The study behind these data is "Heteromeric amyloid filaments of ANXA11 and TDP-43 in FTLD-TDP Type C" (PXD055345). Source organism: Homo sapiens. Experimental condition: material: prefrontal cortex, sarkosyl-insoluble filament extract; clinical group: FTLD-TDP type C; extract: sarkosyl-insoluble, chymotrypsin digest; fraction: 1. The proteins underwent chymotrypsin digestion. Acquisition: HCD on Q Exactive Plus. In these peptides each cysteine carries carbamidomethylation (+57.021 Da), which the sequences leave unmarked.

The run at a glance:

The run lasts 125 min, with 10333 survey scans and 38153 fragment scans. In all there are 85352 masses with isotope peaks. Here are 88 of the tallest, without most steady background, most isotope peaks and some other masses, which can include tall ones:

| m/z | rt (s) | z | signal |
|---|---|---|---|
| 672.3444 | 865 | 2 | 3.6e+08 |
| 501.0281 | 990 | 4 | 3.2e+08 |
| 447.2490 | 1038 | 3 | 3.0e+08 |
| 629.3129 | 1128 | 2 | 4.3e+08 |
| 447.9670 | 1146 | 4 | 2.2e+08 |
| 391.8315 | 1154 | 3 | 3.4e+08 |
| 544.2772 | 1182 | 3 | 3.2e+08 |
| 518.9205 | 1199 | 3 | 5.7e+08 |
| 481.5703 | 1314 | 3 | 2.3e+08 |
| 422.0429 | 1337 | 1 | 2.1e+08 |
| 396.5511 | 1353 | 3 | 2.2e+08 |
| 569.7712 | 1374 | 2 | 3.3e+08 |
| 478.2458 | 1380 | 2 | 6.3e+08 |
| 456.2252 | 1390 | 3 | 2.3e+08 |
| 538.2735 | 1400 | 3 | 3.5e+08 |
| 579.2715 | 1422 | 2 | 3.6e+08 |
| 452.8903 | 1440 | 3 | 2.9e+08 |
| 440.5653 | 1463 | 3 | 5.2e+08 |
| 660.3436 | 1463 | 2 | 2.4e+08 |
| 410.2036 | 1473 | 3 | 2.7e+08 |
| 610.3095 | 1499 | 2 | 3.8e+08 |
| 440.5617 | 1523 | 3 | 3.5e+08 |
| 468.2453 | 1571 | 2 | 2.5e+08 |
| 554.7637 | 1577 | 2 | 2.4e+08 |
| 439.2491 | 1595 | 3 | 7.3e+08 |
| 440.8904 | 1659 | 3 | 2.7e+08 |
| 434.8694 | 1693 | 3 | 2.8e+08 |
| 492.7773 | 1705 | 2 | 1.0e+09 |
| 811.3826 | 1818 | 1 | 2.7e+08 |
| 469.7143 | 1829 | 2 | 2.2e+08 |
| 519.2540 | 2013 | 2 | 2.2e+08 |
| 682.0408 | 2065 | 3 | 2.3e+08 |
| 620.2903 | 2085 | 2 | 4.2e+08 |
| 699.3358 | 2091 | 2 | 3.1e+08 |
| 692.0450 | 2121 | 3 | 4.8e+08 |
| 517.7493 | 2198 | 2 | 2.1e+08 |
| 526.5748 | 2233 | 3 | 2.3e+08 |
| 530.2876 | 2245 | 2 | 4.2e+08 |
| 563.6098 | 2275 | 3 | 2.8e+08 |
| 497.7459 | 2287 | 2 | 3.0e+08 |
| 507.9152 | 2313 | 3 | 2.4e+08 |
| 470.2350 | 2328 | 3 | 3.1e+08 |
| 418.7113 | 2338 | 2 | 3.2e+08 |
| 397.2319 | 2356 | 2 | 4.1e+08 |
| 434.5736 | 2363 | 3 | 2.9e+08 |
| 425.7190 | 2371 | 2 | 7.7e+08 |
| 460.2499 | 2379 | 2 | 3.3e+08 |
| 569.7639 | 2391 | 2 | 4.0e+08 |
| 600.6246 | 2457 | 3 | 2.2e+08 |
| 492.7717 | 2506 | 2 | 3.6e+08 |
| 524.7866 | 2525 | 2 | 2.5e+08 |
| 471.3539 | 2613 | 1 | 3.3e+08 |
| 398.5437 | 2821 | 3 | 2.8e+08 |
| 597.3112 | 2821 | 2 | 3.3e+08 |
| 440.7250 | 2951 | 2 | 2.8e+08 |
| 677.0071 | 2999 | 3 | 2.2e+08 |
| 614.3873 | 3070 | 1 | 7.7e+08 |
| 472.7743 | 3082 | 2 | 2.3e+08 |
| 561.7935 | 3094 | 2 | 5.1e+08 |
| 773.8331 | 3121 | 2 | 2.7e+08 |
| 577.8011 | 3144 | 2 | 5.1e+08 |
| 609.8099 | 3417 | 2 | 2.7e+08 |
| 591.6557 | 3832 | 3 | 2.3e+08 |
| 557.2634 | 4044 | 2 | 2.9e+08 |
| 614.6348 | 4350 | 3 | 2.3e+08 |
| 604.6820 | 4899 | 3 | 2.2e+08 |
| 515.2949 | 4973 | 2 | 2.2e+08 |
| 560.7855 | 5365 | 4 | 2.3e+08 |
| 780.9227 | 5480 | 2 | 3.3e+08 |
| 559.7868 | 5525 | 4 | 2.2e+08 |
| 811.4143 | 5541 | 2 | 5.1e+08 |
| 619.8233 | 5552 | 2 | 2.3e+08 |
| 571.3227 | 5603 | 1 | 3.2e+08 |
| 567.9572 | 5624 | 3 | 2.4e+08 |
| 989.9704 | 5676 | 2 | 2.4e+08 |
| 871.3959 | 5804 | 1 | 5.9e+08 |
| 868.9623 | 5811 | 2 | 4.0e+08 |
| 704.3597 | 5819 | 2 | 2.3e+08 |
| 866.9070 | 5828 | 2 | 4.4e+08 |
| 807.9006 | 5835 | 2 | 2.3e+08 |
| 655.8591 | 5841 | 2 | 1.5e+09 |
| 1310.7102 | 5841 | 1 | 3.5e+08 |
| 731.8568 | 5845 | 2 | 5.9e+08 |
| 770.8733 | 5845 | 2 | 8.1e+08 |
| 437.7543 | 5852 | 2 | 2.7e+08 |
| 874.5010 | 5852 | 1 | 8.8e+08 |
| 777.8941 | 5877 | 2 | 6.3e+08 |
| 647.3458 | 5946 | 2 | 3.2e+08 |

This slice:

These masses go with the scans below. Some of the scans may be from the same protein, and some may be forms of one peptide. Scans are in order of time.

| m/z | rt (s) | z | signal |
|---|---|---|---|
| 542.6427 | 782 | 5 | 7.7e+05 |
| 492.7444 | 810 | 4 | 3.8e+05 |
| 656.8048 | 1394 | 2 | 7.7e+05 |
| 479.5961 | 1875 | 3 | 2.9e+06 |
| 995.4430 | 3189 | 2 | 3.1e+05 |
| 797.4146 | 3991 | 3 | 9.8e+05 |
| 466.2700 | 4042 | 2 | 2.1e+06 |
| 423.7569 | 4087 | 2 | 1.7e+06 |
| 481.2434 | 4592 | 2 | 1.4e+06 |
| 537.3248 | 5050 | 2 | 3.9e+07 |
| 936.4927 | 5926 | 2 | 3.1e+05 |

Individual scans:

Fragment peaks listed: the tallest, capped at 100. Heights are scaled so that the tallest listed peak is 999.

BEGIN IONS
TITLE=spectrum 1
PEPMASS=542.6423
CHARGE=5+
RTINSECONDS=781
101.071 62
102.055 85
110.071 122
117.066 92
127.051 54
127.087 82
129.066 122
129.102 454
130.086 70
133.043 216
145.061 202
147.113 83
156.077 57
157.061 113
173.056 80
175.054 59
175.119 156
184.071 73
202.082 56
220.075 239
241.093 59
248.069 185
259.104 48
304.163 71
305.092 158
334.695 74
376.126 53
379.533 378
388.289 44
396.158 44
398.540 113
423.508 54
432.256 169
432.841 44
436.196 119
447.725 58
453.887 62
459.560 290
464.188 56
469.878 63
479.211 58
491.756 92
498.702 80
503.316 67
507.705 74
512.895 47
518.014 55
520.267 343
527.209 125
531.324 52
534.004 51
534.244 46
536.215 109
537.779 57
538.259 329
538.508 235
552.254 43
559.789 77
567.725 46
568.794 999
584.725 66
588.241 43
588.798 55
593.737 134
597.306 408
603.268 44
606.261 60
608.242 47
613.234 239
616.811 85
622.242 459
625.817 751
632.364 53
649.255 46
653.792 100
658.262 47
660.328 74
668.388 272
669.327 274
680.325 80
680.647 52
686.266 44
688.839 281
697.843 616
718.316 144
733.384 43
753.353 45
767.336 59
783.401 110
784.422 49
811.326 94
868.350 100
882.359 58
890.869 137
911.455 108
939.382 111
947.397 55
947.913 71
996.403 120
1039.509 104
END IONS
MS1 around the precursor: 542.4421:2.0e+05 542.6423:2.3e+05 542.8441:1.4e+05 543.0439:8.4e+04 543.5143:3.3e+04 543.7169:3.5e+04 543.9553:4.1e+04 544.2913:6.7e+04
Ions assigned: -
Assignment: unidentified

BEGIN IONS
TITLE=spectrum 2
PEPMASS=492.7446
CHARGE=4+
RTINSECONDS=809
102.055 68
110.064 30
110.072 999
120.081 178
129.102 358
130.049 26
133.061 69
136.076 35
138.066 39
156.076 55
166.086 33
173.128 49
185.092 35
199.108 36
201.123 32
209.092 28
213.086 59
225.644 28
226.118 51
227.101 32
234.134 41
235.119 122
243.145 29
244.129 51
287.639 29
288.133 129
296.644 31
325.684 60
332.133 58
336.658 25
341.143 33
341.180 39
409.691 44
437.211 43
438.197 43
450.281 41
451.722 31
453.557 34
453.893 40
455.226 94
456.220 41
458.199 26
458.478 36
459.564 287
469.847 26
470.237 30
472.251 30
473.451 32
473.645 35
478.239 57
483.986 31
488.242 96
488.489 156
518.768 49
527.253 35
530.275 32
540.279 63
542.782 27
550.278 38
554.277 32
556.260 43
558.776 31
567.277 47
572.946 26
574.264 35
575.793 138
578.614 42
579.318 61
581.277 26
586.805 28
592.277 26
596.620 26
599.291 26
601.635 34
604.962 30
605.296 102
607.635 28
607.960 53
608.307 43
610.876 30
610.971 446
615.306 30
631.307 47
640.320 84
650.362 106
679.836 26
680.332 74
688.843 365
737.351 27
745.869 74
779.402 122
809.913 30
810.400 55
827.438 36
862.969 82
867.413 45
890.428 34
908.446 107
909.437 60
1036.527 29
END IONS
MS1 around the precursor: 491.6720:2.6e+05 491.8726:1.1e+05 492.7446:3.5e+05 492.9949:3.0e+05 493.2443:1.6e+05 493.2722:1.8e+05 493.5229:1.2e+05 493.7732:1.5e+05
Ions assigned:
166.086,y1
450.281,y3
225.644,y3 2+
579.318,y4
650.362,y5
325.684,y5 2+
779.402,y6
908.446,y7
1036.527,y8
518.768,y8 2+
575.793,y9 2+
640.320,y10 2+
688.843,y11 2+
459.564,y11 3+
745.869,y12 2+
809.913,y13 2+
540.279,y13 3+
867.413,y14 2+
578.614,y14 3+
610.971,y15 3+
458.478,y15 4+
235.119,b2
478.239,b4
592.277,b5
296.644,b5 2+
409.691,b7 2+
601.635,b15 3+
890.428,y7-H2O
567.277,y9-NH3 2+
631.307,y10-H2O 2+
679.836,y11-H2O 2+
680.332,y11-NH3 2+
737.351,y12-NH3 2+
332.133,b3-H2O
574.264,b5-H2O
287.639,b5-H2O 2+
288.133,b5-NH3 2+
336.658,b6-NH3 2+
458.199,b8-NH3 2+
488.242,precursor-H2O 4+
488.489,precursor-NH3 4+
185.092,int PD-CO
199.108,int PE-CO
209.092,int PE-H2O
213.086,int PD
227.101,int PE
243.145,int KN
244.129,int DK
341.143,int NPE
341.180,int PDK
455.226,int PDKN
102.055,E immonium
110.072,H immonium
120.081,F immonium
Assignment: HPDKNPENKEEAERKF (99%)
Source protein: DnaJ homolog subfamily B member 6 (DNAJB6, O75190) (or a close relative)

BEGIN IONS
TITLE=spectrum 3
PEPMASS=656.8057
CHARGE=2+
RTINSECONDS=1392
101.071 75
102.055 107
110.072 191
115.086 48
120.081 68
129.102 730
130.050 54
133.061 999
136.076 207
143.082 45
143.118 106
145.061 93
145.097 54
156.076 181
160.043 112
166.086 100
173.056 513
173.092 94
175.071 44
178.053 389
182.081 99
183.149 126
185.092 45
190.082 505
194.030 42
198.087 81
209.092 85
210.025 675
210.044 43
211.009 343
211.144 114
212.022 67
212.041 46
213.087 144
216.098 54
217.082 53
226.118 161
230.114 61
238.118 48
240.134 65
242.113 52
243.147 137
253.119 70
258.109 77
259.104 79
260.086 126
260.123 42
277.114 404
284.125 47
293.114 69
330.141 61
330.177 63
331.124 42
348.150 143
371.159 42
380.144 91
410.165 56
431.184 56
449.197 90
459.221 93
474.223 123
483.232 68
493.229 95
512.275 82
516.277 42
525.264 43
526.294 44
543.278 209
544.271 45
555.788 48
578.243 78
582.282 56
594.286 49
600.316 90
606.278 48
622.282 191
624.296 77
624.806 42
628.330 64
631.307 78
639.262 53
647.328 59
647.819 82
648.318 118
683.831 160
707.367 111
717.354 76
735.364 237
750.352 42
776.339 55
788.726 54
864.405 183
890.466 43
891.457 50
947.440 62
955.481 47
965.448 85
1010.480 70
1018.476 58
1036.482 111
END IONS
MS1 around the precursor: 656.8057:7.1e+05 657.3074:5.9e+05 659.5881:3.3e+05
Ions assigned:
133.061,y1
190.082,y2
277.114,y3
348.150,y4
449.197,y5
578.243,y6
243.147,b2
330.177,b3
459.221,b4
622.282,b5
735.364,b6
864.405,b7
965.448,b8
483.232,b8 2+
1036.482,b9
173.056,y2-NH3
259.104,y3-H2O
260.086,y3-NH3
330.141,y4-H2O
331.124,y4-NH3
431.184,y5-H2O
226.118,b2-NH3
717.354,b6-H2O
947.440,b8-H2O
474.223,b8-H2O 2+
1018.476,b9-H2O
594.286,a5
707.367,a6
145.061,int SG
145.097,int TA-CO
173.092,int TA
198.087,int ASG-H2O
216.098,int ASG
217.082,int SE
242.113,int TAS-H2O
260.123,int TAS
293.114,int EY
380.144,int SEY
493.229,int SEYI
102.055,E immonium
136.076,Y immonium
Assignment: NKSEYIETASGN (99%)
Source protein: Dynactin subunit 5 (DCTN5, Q9BTE1)

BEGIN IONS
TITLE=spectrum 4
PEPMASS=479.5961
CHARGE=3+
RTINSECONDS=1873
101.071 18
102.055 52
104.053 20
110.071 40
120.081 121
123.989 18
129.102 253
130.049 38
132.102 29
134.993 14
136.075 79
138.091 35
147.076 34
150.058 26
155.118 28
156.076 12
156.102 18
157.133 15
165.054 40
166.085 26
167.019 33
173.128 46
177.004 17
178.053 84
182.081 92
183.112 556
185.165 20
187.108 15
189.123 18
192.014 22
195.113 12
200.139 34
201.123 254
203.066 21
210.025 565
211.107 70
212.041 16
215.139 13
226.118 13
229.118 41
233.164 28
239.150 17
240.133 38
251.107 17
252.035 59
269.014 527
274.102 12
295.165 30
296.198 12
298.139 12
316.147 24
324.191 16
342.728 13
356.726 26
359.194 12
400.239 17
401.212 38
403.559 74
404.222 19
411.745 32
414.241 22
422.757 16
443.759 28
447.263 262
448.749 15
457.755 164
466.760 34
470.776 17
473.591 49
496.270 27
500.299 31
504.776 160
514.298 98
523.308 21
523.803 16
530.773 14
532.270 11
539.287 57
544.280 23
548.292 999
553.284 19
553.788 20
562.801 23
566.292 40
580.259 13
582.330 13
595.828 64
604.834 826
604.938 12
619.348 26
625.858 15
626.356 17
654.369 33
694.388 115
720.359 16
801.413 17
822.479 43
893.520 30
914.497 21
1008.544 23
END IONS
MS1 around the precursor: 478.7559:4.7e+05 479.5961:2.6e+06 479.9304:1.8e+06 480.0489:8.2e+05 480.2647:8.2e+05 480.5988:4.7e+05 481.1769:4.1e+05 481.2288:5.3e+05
Ions assigned:
182.081,y1
295.165,y2
566.292,y4
694.388,y5
822.479,y6
411.745,y6 2+
893.520,y7
447.263,y7 2+
1008.544,y8
504.776,y8 2+
548.292,y9 2+
604.834,y10 2+
403.559,y10 3+
654.369,y11 2+
229.118,b2
514.298,b9 2+
539.287,y9-H2O 2+
595.828,y10-H2O 2+
211.107,b2-H2O
324.191,b3-H2O
562.801,b10-H2O 2+
619.348,b11-H2O 2+
102.055,a1
201.123,a2
473.591,precursor-H2O 3+
200.139,int AK
203.066,int SD
274.102,int SDA
298.139,int LSD-H2O
316.147,int LSD
136.075,Y immonium
Assignment: EVLSDAKKRDIY (99%)
Source protein: DnaJ homolog subfamily B member 6 (DNAJB6, O75190) (or a close relative)

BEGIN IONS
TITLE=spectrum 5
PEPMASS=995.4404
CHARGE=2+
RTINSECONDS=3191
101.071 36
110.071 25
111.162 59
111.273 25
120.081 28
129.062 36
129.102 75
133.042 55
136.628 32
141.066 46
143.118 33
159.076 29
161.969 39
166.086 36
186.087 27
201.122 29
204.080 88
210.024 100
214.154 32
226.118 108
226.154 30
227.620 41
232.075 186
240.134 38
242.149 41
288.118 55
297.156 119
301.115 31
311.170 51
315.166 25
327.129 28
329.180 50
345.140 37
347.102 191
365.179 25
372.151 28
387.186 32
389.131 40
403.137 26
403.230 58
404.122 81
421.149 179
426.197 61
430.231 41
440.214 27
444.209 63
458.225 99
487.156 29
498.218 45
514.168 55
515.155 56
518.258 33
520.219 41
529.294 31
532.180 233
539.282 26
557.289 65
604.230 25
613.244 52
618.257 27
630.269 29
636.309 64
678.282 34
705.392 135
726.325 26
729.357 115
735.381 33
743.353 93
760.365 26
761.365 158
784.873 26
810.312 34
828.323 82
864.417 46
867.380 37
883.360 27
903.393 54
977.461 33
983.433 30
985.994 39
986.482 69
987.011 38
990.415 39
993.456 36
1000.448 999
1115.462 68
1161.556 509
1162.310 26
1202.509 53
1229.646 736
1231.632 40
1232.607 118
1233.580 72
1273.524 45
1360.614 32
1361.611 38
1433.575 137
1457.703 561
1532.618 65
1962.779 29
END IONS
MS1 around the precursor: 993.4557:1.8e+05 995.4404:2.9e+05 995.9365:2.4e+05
Ions assigned:
403.230,y3
518.258,y4
678.282,y5
903.393,y7
1000.448,y8
1115.462,y9
1202.509,y10
1273.524,y11
1433.575,y12
1532.618,y13
329.180,b4
458.225,b5
557.289,b6
990.415,b10
983.433,y8-NH3
240.134,b3-H2O
311.170,b4-H2O
440.214,b5-H2O
539.282,b6-H2O
143.118,a2
529.294,a6
288.118,int SAE
387.186,int SAEV
404.122,int QCD
101.071,Q immonium
133.042,C(cam) immonium
Assignment: GISAEVCASDPPQCDREV (90%)
Source protein: Prostamide/prostaglandin F synthase (PRXL2B, Q8TBF2)

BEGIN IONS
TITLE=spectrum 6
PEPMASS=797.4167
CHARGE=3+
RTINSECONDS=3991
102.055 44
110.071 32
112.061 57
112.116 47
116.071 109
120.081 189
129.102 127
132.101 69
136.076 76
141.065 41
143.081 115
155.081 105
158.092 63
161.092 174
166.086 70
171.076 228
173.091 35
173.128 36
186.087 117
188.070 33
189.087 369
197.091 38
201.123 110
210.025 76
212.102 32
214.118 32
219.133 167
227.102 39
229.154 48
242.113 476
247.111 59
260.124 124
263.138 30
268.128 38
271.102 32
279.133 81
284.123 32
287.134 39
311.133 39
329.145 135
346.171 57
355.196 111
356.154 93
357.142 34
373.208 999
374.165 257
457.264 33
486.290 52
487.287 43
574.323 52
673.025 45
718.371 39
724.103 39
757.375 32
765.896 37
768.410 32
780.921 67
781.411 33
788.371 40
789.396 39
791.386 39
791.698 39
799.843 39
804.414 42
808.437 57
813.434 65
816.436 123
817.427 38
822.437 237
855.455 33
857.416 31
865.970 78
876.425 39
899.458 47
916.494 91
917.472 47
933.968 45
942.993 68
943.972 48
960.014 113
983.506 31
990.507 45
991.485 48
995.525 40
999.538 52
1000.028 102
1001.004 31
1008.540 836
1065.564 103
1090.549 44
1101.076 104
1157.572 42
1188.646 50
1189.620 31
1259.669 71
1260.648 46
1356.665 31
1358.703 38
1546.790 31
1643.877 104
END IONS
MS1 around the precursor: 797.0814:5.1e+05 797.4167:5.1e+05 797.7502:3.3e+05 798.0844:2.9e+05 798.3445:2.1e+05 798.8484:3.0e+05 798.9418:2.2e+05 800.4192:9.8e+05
Ions assigned:
132.101,y1
219.133,y2
373.208,y4
486.290,y5
780.921,y17 2+
816.436,y18 2+
865.970,y19 2+
916.494,y20 2+
960.014,y21 2+
1008.540,y22 2+
1065.564,y23 2+
1101.076,y24 2+
189.087,b2
260.124,b3
374.165,b4
201.123,y2-H2O
355.196,y4-H2O
999.538,y22-H2O 2+
171.076,b2-H2O
242.113,b3-H2O
356.154,b4-H2O
357.142,b4-NH3
943.972,b21-NH3 2+
161.092,a2
346.171,a4
155.081,int PG
158.092,int AN-CO
173.091,int TA
186.087,int AN
212.102,int NP
287.134,int TAN
Assignment: STANPSTVAGRVSAGSSKASSLPGSL isolated at M+1 (99%)
Source protein: CLIP-associating protein 2 (CLASP2, O75122)

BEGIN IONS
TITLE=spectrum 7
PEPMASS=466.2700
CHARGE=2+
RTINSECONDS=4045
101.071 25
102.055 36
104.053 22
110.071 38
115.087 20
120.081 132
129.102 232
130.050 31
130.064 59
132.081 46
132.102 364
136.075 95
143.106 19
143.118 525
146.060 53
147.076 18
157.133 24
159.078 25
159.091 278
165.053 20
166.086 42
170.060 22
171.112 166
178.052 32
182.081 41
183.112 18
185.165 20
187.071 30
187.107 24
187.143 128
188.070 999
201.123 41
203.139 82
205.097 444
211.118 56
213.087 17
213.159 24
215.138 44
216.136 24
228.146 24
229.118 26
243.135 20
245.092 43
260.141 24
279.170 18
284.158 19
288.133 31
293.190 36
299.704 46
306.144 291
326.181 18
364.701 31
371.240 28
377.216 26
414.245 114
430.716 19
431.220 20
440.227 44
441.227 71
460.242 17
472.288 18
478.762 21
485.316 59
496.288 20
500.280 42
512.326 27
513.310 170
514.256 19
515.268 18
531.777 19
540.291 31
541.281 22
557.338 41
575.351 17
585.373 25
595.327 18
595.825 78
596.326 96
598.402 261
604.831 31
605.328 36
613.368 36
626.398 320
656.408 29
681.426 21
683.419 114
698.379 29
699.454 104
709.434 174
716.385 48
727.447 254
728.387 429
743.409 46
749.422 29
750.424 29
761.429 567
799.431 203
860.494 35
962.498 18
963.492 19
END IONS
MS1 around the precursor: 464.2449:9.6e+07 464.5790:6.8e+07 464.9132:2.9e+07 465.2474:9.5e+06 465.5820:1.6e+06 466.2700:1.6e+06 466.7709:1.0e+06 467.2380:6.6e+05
Ions assigned:
205.097,y1
306.144,y2
761.429,y6
860.494,y7
171.112,b2
414.245,b4
513.310,b5
626.398,b6
727.447,b7
288.133,y2-H2O
500.280,y4-H2O
496.288,b5-NH3
709.434,b7-H2O
143.118,a2
485.316,a5
598.402,a6
699.454,a7
159.091,W immonium
Assignment: AVSRVITW (99%)
Source protein: CLIP-associating protein 2 (CLASP2, O75122)

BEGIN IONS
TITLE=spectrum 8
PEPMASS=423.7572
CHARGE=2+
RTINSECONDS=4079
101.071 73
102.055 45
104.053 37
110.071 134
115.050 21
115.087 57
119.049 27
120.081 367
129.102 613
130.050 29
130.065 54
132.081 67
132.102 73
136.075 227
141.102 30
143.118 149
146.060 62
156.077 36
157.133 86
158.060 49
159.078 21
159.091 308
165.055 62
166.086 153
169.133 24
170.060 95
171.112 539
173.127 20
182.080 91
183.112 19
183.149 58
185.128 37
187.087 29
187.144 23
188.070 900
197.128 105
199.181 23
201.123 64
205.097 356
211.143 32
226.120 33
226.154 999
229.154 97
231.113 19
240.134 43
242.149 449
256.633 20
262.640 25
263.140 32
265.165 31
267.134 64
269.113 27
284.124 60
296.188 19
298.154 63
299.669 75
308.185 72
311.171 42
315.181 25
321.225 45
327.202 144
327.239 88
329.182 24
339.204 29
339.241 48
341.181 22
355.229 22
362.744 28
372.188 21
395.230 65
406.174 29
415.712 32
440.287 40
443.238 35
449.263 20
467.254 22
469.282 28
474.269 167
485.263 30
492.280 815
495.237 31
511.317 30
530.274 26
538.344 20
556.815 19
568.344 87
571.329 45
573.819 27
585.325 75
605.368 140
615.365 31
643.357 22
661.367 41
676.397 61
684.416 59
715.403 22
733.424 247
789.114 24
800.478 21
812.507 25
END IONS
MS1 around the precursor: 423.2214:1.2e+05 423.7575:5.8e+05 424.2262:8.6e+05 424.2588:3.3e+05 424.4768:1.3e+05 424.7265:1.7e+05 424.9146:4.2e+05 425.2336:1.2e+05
Ions assigned:
166.086,y1
267.134,y2
395.230,y3
492.280,y4
605.368,y5
676.397,y6
733.424,y7
171.112,b2
242.149,b3
355.229,b4
474.269,y4-H2O
143.118,a2
327.239,a4
327.202,int PKT
339.204,int GALP
339.241,int LPK
440.287,int LPKT
120.081,F immonium
Assignment: LGALPKTF (99%)
Source protein: CLIP-associating protein 2 (CLASP2, O75122) (or a close relative)

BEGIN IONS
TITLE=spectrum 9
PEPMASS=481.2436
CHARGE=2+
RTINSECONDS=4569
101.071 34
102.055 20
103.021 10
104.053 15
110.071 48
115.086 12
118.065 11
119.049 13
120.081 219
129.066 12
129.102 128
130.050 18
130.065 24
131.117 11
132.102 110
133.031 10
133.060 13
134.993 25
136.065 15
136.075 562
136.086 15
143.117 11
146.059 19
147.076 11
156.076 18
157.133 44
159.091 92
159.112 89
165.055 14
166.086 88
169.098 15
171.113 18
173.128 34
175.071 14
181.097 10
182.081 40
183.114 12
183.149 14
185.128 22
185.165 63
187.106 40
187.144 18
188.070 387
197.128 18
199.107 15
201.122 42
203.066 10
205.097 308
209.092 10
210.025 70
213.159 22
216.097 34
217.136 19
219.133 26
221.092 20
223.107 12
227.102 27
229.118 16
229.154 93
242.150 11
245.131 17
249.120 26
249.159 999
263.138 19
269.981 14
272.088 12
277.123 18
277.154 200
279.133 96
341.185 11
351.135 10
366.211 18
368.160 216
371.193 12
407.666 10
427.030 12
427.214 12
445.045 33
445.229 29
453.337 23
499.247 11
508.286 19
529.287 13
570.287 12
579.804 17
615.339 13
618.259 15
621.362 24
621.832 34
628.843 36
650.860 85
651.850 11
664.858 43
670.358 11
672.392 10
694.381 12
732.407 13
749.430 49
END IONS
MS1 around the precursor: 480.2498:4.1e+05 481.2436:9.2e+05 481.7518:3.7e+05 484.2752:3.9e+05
Ions assigned: -
Assignment: unidentified

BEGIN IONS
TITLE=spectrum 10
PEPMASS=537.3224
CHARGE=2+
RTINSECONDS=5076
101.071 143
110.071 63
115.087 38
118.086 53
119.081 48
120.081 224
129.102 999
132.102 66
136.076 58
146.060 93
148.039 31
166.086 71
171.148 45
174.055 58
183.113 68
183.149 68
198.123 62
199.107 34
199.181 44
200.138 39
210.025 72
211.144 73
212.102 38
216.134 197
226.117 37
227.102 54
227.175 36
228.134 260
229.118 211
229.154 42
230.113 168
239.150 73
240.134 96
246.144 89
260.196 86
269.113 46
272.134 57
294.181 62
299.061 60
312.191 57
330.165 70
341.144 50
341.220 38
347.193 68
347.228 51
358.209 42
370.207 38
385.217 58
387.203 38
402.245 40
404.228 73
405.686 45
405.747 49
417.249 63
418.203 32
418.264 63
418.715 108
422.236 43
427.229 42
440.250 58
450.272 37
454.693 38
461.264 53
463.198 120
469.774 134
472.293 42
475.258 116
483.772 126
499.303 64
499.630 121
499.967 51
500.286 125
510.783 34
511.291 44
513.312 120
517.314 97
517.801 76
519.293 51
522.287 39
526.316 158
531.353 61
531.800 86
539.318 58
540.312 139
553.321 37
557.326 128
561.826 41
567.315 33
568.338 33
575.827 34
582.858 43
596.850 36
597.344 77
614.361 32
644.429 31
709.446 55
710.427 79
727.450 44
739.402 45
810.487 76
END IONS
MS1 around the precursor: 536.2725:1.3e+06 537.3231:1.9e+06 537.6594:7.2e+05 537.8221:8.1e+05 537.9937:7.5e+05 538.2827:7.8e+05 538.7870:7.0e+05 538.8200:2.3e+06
Ions assigned:
118.086,y1
246.144,y2
347.193,y3
557.326,y5
404.228,b3
517.314,b4
614.361,b5
727.450,b6
228.134,y2-H2O
229.118,y2-NH3
330.165,y3-NH3
539.318,y5-H2O
239.150,b2-H2O
240.134,b2-NH3
387.203,b3-NH3
499.303,b4-H2O
500.286,b4-NH3
597.344,b5-NH3
709.446,b6-H2O
710.427,b6-NH3
810.487,b7-H2O
405.747,b7-H2O 2+
469.774,b8-H2O 2+
101.071,a1
294.181,int PLT-H2O
312.191,int PLT
358.209,int FLP
440.250,int PLTQ
120.081,F immonium
Assignment: QKFLPLTQV (99%)
Source protein: Dynactin subunit 5 (DCTN5, Q9BTE1)

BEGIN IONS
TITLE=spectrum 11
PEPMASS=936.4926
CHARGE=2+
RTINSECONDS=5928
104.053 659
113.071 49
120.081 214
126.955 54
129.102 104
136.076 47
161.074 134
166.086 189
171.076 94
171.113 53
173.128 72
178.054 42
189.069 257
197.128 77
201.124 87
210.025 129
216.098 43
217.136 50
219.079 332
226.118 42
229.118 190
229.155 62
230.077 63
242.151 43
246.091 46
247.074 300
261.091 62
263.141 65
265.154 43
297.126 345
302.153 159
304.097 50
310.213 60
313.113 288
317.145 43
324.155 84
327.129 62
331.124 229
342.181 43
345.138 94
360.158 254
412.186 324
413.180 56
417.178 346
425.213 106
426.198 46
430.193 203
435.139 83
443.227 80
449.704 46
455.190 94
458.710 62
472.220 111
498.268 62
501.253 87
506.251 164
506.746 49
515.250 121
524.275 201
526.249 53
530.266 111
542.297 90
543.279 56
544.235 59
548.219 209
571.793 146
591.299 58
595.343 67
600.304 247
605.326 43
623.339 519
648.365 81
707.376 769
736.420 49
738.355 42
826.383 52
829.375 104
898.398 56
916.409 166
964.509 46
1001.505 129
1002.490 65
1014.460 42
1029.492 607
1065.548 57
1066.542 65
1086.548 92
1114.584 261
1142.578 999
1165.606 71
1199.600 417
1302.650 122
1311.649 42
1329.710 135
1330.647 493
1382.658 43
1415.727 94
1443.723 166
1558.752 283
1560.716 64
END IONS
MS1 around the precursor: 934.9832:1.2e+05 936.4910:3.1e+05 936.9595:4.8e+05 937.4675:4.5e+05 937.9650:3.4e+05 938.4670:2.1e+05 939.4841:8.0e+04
Ions assigned:
166.086,y1
265.154,y2
707.376,y6
1329.710,y12
230.077,b2
331.124,b3
430.193,b4
543.279,b5
1066.542,b10
1165.606,b11
313.113,b3-H2O
412.186,b4-H2O
526.249,b5-NH3
120.081,F immonium
Assignment: DNTVLPPETVVPPFTVF (99%)
Source protein: Dynactin subunit 5 (DCTN5, Q9BTE1)

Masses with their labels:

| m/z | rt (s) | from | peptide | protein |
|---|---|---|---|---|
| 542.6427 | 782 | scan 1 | no label | - |
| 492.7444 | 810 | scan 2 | HPDKNPENKEEAERKF | DNAJB6 (or a close relative) |
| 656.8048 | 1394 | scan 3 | NKSEYIETASGN | DCTN5 |
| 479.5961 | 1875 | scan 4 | EVLSDAKKRDIY | DNAJB6 (or a close relative) |
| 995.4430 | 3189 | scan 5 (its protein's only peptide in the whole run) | GISAEVCASDPPQCDREV | PRXL2B (rests on one peptide) |
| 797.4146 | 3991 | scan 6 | STANPSTVAGRVSAGSSKASSLPGSL isolated at M+1 | CLASP2 |
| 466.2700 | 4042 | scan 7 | AVSRVITW | CLASP2 |
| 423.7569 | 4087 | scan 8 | LGALPKTF | CLASP2 (or a close relative) |
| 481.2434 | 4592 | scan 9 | no label | - |
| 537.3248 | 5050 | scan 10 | QKFLPLTQV | DCTN5 |
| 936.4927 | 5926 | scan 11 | DNTVLPPETVVPPFTVF | DCTN5 |

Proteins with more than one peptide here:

- Scans 2 and 4: 2 peptides of DnaJ homolog subfamily B member 6 (DNAJB6, O75190). These scans cover residues 31-46 and 54-65 of its 326 residues. Each could also come from a close relative.
- Scans 3, 10 and 11: 3 peptides of Dynactin subunit 5 (DCTN5, Q9BTE1). These scans cover residues 9-20, 130-146 and 174-182 of its 182 residues.
- Scans 6, 7 and 8: 3 peptides of CLIP-associating protein 2 (CLASP2, O75122). These scans cover residues 340-365, 821-828 and 860-867 of its 1294 residues. 1 of the peptides could also come from a close relative.